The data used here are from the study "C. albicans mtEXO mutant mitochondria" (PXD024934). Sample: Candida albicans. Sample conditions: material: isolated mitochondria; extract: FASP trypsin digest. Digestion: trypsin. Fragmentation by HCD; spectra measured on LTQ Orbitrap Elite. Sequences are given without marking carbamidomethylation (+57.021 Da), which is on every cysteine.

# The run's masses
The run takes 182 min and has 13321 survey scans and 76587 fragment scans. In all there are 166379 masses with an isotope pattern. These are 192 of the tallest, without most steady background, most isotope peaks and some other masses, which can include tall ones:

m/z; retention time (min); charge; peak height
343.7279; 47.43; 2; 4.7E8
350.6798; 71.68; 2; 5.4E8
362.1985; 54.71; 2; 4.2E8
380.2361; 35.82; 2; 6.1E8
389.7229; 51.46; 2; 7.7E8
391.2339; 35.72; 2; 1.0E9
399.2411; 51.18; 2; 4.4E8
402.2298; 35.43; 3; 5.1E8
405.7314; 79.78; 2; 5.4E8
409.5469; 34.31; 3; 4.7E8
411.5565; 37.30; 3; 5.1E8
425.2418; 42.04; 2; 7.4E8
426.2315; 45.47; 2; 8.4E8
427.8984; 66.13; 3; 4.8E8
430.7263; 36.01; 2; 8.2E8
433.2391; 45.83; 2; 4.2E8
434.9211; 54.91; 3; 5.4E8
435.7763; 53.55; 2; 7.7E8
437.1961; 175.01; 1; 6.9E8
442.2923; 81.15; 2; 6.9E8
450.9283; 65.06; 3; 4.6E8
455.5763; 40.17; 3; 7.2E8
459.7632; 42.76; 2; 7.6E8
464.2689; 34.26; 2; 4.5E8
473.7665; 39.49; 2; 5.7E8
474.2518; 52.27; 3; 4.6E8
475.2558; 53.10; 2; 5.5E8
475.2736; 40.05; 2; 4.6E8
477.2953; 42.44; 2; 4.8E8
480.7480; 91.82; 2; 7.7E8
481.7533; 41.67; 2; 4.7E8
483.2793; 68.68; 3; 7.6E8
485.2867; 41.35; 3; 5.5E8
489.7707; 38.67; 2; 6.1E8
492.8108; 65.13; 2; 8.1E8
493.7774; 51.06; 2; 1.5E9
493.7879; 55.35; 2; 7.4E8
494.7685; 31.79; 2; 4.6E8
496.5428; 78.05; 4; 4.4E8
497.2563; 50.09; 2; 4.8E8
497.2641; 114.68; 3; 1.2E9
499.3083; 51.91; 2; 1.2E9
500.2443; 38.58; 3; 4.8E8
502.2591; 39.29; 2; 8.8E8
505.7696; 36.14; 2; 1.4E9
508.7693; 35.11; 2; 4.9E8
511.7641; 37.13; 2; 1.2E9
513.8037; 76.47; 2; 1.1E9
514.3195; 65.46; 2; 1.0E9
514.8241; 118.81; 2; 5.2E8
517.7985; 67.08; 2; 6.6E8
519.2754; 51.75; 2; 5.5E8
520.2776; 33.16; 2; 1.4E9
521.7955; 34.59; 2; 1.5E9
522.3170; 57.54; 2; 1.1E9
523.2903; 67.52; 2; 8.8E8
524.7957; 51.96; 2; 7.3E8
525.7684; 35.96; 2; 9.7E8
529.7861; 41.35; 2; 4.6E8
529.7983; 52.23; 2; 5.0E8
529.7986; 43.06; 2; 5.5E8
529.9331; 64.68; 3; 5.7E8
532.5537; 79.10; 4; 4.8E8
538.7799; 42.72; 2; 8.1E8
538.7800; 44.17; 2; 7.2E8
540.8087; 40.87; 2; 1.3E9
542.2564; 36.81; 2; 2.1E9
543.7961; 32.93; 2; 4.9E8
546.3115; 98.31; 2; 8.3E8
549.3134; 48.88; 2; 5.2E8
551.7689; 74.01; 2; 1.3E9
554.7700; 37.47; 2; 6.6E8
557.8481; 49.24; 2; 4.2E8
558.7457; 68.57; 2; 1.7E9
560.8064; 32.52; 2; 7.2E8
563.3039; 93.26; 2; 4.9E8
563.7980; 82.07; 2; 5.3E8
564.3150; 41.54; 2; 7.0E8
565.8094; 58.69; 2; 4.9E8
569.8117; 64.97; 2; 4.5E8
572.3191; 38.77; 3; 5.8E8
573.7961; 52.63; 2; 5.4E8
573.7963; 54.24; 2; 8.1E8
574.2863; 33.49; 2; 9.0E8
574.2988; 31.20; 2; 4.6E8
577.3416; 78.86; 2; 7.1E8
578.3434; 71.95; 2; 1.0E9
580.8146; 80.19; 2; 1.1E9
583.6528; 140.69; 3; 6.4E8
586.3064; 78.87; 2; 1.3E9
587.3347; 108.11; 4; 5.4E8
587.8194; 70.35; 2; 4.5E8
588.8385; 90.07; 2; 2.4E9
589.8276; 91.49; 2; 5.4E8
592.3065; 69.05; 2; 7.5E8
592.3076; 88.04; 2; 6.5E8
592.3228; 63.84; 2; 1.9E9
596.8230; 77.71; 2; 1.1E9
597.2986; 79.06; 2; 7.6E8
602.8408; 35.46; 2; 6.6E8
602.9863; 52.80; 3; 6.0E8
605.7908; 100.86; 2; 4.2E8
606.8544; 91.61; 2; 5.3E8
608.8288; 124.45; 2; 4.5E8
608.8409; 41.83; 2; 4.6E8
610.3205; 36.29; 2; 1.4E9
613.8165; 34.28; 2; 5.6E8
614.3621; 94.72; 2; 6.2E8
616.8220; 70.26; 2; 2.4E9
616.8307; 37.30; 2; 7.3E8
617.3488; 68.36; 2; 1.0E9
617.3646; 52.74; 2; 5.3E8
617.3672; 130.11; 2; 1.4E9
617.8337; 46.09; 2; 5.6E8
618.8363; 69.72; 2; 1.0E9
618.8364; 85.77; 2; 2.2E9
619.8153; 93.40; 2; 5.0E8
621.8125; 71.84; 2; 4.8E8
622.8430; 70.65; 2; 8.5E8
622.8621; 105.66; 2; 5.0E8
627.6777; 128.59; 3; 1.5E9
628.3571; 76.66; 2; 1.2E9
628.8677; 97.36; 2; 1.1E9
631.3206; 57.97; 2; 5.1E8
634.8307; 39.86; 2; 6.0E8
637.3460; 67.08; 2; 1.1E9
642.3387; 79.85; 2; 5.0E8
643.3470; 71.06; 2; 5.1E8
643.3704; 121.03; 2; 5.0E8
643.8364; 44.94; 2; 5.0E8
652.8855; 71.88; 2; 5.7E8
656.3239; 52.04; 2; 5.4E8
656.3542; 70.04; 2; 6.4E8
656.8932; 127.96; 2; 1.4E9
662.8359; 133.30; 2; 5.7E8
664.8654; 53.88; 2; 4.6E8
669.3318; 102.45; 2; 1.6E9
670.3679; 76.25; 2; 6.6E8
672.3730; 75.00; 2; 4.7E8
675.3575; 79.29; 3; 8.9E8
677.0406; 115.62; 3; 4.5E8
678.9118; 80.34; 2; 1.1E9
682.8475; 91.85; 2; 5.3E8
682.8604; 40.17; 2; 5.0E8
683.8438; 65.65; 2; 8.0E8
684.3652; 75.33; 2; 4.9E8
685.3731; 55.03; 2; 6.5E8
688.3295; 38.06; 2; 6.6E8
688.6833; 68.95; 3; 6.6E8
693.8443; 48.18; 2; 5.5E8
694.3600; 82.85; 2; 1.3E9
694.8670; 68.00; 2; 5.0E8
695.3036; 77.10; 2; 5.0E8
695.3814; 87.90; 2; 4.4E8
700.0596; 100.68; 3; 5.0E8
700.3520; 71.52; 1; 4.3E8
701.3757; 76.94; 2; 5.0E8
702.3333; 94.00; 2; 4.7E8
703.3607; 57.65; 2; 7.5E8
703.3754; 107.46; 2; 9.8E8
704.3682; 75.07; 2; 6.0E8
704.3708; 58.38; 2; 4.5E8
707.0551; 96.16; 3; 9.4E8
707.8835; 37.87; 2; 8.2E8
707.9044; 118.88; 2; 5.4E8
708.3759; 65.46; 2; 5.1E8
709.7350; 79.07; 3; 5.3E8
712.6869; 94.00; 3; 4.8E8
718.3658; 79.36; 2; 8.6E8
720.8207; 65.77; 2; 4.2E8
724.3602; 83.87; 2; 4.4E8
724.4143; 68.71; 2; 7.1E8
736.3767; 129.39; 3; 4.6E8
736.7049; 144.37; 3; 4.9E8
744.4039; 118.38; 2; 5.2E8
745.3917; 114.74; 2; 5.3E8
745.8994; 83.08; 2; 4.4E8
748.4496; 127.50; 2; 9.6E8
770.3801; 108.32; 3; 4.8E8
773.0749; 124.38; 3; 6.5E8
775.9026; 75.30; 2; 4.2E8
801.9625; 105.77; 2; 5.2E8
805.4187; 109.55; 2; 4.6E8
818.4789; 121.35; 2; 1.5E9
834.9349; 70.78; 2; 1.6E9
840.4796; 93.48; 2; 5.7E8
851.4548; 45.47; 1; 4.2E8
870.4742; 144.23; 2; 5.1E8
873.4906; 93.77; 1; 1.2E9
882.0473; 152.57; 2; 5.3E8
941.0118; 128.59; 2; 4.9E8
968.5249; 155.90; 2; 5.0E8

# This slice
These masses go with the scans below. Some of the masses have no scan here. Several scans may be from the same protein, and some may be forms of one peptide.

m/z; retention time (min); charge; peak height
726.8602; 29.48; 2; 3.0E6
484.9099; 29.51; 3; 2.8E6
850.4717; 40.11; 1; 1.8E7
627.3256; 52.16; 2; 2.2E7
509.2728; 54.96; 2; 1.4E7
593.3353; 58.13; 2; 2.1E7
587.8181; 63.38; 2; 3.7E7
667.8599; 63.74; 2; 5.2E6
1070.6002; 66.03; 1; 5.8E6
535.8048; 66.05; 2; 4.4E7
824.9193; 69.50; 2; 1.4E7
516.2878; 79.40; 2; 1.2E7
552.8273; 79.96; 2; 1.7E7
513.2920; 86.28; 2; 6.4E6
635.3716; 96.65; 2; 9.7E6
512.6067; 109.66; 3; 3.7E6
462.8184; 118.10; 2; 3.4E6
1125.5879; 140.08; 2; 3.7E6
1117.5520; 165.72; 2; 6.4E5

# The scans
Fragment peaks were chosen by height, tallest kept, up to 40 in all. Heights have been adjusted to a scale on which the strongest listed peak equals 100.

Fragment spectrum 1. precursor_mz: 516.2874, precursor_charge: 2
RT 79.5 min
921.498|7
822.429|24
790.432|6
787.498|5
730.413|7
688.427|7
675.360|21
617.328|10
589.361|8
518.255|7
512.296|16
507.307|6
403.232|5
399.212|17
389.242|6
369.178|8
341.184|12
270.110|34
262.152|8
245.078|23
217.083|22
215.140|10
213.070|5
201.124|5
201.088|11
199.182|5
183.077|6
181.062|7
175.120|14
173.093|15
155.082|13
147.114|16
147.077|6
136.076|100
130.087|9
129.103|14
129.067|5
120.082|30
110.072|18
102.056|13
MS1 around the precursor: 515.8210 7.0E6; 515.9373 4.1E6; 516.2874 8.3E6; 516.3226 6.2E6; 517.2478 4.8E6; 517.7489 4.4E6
Labelled peaks: 102.056 = E immonium, 129.103 = y1-H2O, 130.087 = y1-NH3, 147.114 = y1, 217.083 = a2, 245.078 = b2, 389.242 = y3, 589.361 = y5, 688.427 = y6, 787.498 = y7
Putative IDs: {"DEVVSILEK": "99%"}
Source protein: Eukaryotic translation initiation factor 3 subunit C (NIP1, Q5AML1)

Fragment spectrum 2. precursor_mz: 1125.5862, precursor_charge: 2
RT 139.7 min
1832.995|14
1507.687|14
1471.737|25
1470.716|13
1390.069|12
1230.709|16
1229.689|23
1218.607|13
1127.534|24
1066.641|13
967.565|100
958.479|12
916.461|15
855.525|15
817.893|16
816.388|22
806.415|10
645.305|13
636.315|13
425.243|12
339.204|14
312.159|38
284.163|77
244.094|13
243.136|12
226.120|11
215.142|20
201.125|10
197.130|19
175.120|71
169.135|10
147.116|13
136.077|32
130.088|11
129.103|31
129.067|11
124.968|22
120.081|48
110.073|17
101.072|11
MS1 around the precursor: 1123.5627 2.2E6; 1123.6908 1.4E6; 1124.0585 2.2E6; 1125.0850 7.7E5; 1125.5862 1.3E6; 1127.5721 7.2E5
Labelled peaks: -
Putative IDs: no confident match

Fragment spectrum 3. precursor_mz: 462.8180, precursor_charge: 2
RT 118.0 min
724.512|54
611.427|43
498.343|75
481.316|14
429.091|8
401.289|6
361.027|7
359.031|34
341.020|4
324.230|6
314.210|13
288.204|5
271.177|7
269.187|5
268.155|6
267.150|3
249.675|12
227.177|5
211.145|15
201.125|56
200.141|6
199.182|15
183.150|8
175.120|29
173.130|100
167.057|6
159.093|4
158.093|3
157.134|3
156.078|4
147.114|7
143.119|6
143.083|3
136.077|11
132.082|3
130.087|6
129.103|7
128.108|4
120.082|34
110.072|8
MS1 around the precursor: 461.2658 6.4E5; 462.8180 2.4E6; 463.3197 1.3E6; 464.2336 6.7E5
Labelled peaks: 158.093 = y1-NH3, 173.130 = a2, 175.120 = y1, 183.150 = internal-LP-CO, 199.182 = internal-LI-CO, 201.125 = b2, 211.145 = internal-LP, 227.177 = internal-LI, 249.675 = y4++, 271.177 = y2-NH3, 288.204 = y2, 314.210 = b3, 324.230 = internal-ILP, 401.289 = y3, 481.316 = y4-NH3, 498.343 = y4, 611.427 = y5, 724.512 = y6
Putative IDs: {"SLILPLIR": "99%"}
Source protein: Sphinganine kinase (CAALFM_C101400CA, Q5A905)

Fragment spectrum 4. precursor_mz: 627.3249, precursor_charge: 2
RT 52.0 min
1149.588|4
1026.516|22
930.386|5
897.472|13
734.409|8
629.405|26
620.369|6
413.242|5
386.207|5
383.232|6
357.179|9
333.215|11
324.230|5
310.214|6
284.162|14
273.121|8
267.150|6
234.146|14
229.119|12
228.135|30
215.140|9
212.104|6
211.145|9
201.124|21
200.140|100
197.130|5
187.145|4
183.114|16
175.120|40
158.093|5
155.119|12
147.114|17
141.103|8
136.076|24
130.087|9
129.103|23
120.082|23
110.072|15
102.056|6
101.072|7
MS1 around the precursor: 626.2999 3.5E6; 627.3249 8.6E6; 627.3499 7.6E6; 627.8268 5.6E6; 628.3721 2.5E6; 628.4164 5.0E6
Labelled peaks: 102.056 = E immonium, 129.103 = y1-H2O, 130.087 = y1-NH3, 136.076 = Y immonium, 147.114 = y1, 183.114 = internal-SI-H2O, 200.140 = a2, 201.124 = internal-SI, 228.135 = b2, 234.146 = y2, 333.215 = y3, 357.179 = b3, 620.369 = y6, 734.409 = y7, 897.472 = y8, 1026.516 = y9
Putative IDs: {"NIEYNSSIVSK": "99%"}
Source protein: Eukaryotic translation initiation factor 3 subunit C (NIP1, Q5AML1)

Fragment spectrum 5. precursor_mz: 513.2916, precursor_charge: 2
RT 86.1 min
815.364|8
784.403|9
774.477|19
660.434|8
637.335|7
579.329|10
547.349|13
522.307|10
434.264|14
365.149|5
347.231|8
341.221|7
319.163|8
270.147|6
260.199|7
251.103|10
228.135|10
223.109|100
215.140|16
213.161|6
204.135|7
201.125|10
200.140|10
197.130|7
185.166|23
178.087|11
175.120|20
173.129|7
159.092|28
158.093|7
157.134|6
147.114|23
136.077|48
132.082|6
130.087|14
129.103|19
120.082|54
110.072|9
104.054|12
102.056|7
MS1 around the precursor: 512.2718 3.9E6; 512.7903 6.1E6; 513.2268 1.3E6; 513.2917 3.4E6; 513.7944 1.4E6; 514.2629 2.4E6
Labelled peaks: 129.103 = y1-H2O, 130.087 = y1-NH3, 136.077 = Y immonium, 147.114 = y1, 173.129 = internal-LS-CO, 200.140 = internal-NL-CO, 201.125 = internal-LS, 223.109 = a2, 228.135 = internal-NL, 251.103 = b2, 260.199 = y2, 341.221 = internal-NLL, 347.231 = y3, 365.149 = b3, 434.264 = y4, 547.349 = y5, 660.434 = y6, 774.477 = y7
Putative IDs: {"SYNLLSSIK via the M+1 peak": "99%"}
Source protein: Eukaryotic translation initiation factor 3 subunit C (NIP1, Q5AML1)

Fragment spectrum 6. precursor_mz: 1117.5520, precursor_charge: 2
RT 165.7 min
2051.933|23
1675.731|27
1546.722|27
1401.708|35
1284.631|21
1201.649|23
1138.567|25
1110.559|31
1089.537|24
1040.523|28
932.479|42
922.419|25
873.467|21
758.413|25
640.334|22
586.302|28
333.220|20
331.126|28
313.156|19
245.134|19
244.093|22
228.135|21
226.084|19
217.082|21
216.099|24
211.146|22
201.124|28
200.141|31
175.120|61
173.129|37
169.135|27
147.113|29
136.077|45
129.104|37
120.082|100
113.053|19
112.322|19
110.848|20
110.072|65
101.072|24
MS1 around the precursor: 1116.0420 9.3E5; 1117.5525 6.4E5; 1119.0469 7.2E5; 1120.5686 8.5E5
Labelled peaks: -
Putative IDs: unassigned

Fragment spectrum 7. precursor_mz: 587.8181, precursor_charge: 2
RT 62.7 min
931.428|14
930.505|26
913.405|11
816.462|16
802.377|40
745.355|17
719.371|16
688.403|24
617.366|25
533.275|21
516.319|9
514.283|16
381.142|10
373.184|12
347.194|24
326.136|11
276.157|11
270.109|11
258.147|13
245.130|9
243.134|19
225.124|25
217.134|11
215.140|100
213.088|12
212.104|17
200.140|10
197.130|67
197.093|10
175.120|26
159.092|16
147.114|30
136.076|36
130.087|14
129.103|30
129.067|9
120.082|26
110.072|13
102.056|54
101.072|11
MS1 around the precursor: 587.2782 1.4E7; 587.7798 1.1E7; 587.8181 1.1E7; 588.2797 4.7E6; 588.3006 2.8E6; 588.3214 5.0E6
Labelled peaks: 101.072 = Q immonium, 102.056 = E immonium, 120.082 = F immonium, 175.120 = y1, 217.134 = a2, 245.130 = b2, 514.283 = y9++, 516.319 = y4, 617.366 = y5, 688.403 = y6, 816.462 = y7, 930.505 = y8
Putative IDs: {"FPNQATVLER": "99%"}
Source protein: Eukaryotic translation initiation factor 3 subunit C (NIP1, Q5AML1)
Looks chimeric with: ELEGPDWAEK, 2+, precursor 587.28. Ions: 147.114 = y1, 243.134 = b2, 276.157 = y2, 347.194 = y3, 533.275 = y4, 745.355 = y6, 802.377 = y7, 931.428 = y8

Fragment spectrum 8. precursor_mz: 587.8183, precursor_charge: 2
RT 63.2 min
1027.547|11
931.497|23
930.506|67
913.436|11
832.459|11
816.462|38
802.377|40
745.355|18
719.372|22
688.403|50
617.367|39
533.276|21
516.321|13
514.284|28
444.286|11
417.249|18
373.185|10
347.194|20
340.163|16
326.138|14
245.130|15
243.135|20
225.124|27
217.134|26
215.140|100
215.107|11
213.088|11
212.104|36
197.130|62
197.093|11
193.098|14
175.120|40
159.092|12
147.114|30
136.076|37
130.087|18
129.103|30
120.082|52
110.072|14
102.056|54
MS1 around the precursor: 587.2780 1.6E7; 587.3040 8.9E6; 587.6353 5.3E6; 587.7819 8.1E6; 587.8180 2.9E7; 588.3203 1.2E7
The same precursor as scan 7. Shared peaks include scan 7's b2, y1, y4, y5, y6, y7, y8 and y9++.
Labelled peaks: 102.056 = E immonium, 120.082 = F immonium, 175.120 = y1, 217.134 = a2, 245.130 = b2, 340.163 = internal-PNQ, 417.249 = y3, 514.284 = y9++, 516.321 = y4, 617.367 = y5, 688.403 = y6, 816.462 = y7, 930.506 = y8
Putative IDs: {"FPNQATVLER": "99%"}
Source protein: Eukaryotic translation initiation factor 3 subunit C (NIP1, Q5AML1)
Looks chimeric with: ELEGPDWAEK, 2+, precursor 587.28. Ions: 147.114 = y1, 243.135 = b2, 347.194 = y3, 533.276 = y4, 745.355 = y6, 802.377 = y7

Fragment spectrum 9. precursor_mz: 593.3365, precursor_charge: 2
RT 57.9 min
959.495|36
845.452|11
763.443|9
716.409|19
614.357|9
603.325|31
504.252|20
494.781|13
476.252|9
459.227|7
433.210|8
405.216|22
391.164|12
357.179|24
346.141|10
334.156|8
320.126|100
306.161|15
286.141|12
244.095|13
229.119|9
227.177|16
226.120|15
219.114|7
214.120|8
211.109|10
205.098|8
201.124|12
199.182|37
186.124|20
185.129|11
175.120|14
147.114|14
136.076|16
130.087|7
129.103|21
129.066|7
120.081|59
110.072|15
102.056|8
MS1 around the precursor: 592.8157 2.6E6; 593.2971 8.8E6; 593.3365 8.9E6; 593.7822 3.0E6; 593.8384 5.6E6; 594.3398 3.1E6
Labelled peaks: 102.056 = E immonium, 175.120 = y1, 199.182 = a2, 227.177 = b2, 357.179 = internal-LNE, 504.252 = y4, 603.325 = y5, 716.409 = y6, 845.452 = y7, 959.495 = y8
Putative IDs: {"ILNEIVNSQR": "99%"}
Source protein: Eukaryotic translation initiation factor 3 subunit C (NIP1, Q5AML1)

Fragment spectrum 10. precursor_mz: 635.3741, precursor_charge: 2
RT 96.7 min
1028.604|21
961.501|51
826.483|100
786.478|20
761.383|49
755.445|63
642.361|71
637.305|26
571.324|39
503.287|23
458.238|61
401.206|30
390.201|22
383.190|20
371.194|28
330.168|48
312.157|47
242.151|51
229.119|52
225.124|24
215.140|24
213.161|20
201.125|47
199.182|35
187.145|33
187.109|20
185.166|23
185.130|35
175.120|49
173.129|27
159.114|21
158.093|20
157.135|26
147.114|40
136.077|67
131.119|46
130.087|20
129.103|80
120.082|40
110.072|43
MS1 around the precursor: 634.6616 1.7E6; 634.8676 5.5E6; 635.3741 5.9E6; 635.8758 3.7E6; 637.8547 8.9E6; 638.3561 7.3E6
Labelled peaks: 129.103 = y1-H2O, 130.087 = y1-NH3, 147.114 = y1, 225.124 = b2-NH3, 242.151 = b2, 371.194 = b3, 390.201 = y3, 503.287 = y4, 786.478 = y7, 1028.604 = y9
Putative IDs: {"LQELAIVLNEK": "90%"}
Source protein: Eukaryotic translation initiation factor 3 subunit C (NIP1, Q5AML1)
Looks chimeric with: LDTIAIALGPER, 2+, precursor 634.86. Ions: 175.120 = y1, 229.119 = b2, 330.168 = b3, 458.238 = y4, 571.324 = y5, 642.361 = y6, 755.445 = y7, 826.483 = y8

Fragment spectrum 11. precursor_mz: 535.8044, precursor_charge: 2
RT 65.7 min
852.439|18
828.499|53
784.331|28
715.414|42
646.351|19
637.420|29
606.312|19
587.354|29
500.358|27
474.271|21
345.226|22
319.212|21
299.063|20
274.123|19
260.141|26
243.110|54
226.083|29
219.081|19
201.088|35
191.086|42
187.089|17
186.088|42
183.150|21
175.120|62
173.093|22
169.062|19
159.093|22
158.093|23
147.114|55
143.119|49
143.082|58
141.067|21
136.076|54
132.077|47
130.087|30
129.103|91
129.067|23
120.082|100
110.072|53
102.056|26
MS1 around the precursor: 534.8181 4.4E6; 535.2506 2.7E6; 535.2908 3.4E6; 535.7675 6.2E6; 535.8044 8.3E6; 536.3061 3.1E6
Labelled peaks: 102.056 = E immonium, 158.093 = y1-NH3, 175.120 = y1, 226.083 = b2-NH3, 243.110 = b2, 345.226 = y3, 474.271 = y4, 587.354 = y5, 715.414 = y6, 828.499 = y7
Putative IDs: {"NQLQIEGLR": "99%"}
Source protein: Eukaryotic translation initiation factor 3 subunit C (NIP1, Q5AML1)

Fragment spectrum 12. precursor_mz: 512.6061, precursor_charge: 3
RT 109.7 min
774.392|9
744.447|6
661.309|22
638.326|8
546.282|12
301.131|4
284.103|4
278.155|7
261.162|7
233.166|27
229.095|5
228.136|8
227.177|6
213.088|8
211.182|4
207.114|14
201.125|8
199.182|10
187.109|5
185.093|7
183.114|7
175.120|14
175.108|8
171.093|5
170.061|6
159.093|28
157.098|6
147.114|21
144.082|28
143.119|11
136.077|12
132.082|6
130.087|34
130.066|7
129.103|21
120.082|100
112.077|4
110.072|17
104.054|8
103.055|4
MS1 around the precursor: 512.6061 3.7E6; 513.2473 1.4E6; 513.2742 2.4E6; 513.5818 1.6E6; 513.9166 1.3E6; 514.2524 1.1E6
Labelled peaks: 104.054 = M immonium, 120.082 = F immonium, 129.103 = y1-H2O, 130.087 = y1-NH3, 147.114 = y1, 185.093 = internal-PD-CO, 199.182 = internal-LL-CO, 213.088 = internal-PD, 227.177 = internal-LL, 233.166 = a2, 261.162 = b2, 278.155 = y2, 638.326 = y11++
Putative IDs: {"LFPDNDKLLAMMK": "90%"}
Source protein: Eukaryotic translation initiation factor 3 subunit C (NIP1, Q5AML1)

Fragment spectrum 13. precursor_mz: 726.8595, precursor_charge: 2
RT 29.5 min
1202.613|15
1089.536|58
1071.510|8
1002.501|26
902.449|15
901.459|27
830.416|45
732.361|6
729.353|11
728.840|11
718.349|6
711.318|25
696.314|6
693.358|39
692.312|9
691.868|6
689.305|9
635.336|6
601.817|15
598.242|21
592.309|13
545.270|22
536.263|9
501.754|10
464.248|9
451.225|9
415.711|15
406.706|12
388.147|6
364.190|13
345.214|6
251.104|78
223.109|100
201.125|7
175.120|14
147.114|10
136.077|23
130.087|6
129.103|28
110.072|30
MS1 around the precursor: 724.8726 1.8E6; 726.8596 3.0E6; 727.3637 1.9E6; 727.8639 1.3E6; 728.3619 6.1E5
Labelled peaks: 110.072 = H immonium, 136.077 = Y immonium, 175.120 = y1, 201.125 = internal-IS, 223.109 = a2, 251.104 = b2, 364.190 = b3, 406.706 = y7-H2O++, 415.711 = y7++, 451.225 = b4, 464.248 = y4, 501.754 = y9++, 536.263 = y10-H2O++, 545.270 = y10++, 592.309 = y5, 601.817 = y11++, 693.358 = y6, 718.349 = precursor-NH3++, 830.416 = y7, 901.459 = y8, 1002.501 = y9, 1071.510 = y10-H2O, 1089.536 = y10, 1202.613 = y11
Putative IDs: {"SYISTAHTQTSTR": "99%"}
Source protein: Sphinganine kinase (CAALFM_C101400CA, Q5A905)

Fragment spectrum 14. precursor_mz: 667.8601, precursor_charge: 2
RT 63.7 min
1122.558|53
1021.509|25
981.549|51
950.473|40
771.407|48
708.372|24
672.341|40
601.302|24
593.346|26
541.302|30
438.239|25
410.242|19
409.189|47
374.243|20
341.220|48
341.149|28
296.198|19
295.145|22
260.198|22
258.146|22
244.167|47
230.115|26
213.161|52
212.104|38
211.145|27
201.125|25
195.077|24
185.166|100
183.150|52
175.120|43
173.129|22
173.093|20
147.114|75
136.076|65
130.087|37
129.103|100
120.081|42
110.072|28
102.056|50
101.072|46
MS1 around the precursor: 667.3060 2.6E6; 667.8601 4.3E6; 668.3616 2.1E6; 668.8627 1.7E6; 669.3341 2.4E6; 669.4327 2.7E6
Labelled peaks: 101.072 = Q immonium, 120.081 = F immonium, 175.120 = y1, 185.166 = a2, 213.161 = b2, 296.198 = b3-H2O, 593.346 = y5, 708.372 = y6, 950.473 = y8, 1021.509 = y9, 1122.558 = y10
Putative IDs: {"LVTANQDTFAVR": "99%"}
Source protein: Calcium-transporting ATPase (FOB64_003496, A0A8H6F2S1)

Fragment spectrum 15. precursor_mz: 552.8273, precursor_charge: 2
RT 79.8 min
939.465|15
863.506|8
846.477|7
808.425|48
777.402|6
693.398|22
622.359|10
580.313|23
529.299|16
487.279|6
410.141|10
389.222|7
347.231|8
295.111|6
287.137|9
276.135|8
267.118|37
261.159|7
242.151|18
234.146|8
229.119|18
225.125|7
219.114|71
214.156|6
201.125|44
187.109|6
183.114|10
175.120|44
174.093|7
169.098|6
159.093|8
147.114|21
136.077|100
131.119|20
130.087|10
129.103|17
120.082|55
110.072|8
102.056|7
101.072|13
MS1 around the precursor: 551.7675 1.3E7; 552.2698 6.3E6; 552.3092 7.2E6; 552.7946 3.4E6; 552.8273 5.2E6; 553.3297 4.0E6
Labelled peaks: 101.072 = Q immonium, 120.082 = F immonium, 129.103 = y1-H2O, 130.087 = y1-NH3, 147.114 = y1, 214.156 = a2, 225.125 = b2-NH3, 234.146 = y2, 242.151 = b2, 347.231 = y3, 389.222 = internal-QIF, 487.279 = y8-H2O++, 622.359 = y5, 846.477 = y7-NH3, 863.506 = y7
Putative IDs: {"LQQIFQLSK": "99%"}
Source protein: Eukaryotic translation initiation factor 3 subunit C (NIP1, Q5AML1)
Looks chimeric with: YMDIYLER, 2+, precursor 551.77. Ions: 175.120 = y1, 295.111 = b2, 410.141 = b3, 580.313 = y4, 693.398 = y5, 808.425 = y6, 939.465 = y7

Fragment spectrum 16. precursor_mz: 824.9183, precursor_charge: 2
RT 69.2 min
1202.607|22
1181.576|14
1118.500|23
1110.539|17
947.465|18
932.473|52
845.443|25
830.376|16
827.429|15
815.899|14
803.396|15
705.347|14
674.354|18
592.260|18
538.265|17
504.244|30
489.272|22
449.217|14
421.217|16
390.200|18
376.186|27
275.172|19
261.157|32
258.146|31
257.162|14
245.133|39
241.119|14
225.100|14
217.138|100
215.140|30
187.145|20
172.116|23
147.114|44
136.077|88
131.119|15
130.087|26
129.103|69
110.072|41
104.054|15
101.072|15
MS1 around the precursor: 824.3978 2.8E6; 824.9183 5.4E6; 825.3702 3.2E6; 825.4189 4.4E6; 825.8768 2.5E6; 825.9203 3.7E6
Labelled peaks: 104.054 = M immonium, 129.103 = y1-H2O, 130.087 = y1-NH3, 147.114 = y1, 187.145 = internal-IT-CO, 215.140 = internal-IT, 217.138 = a2, 245.133 = b2, 261.157 = y2, 376.186 = y3, 489.272 = y4, 827.429 = y8-H2O, 845.443 = y8, 932.473 = y9, 1202.607 = y12
Putative IDs: {"MITTGNVSGGEIIDNK": "99%"}
Source protein: Eukaryotic translation initiation factor 3 subunit C (NIP1, Q5AML1)
Looks chimeric with: ELSHAYEILSDDQK, 2+, precursor 824.40. Ions: 275.172 = y2, 390.200 = y3, 538.265 = b5, 592.260 = y5, 705.347 = y6, 830.376 = b7, 1110.539 = y9, 1181.576 = y10

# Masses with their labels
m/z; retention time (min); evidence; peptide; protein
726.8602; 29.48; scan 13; SYISTAHTQTSTR; Sphinganine kinase (Q5A905)
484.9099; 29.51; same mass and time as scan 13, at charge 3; SYISTAHTQTSTR; Sphinganine kinase (Q5A905)
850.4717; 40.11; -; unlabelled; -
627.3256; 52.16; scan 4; NIEYNSSIVSK; NIP1
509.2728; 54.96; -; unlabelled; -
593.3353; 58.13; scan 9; ILNEIVNSQR; NIP1
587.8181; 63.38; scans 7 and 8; FPNQATVLER; NIP1
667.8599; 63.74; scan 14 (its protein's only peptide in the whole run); LVTANQDTFAVR; Calcium-transporting ATPase (A0A8H6F2S1) (rests on one peptide)
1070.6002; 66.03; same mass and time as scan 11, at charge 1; NQLQIEGLR; NIP1
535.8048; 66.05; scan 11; NQLQIEGLR; NIP1
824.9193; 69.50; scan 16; MITTGNVSGGEIIDNK; NIP1
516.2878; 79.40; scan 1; DEVVSILEK; NIP1
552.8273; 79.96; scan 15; LQQIFQLSK; NIP1
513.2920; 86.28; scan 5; SYNLLSSIK via the M+1 peak; NIP1
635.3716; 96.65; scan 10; LQELAIVLNEK; NIP1
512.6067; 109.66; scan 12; LFPDNDKLLAMMK; NIP1
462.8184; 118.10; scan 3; SLILPLIR; Sphinganine kinase (Q5A905)
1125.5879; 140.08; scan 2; unlabelled; -
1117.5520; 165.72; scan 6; unlabelled; -

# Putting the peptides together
- Scans 1, 4, 5, 7, 8, 9, 10, 11, 12, 15 and 16: 10 peptides of Eukaryotic translation initiation factor 3 subunit C (NIP1, Q5AML1). These scans cover residues 459-469, 561-570, 583-592, 681-689, 693-714, 732-765 and 780-790 of its 874 residues.
- Scans 3 and 13: 2 peptides of Sphinganine kinase (CAALFM_C101400CA, Q5A905). These scans cover residues 62-69 and 374-386 of its 491 residues.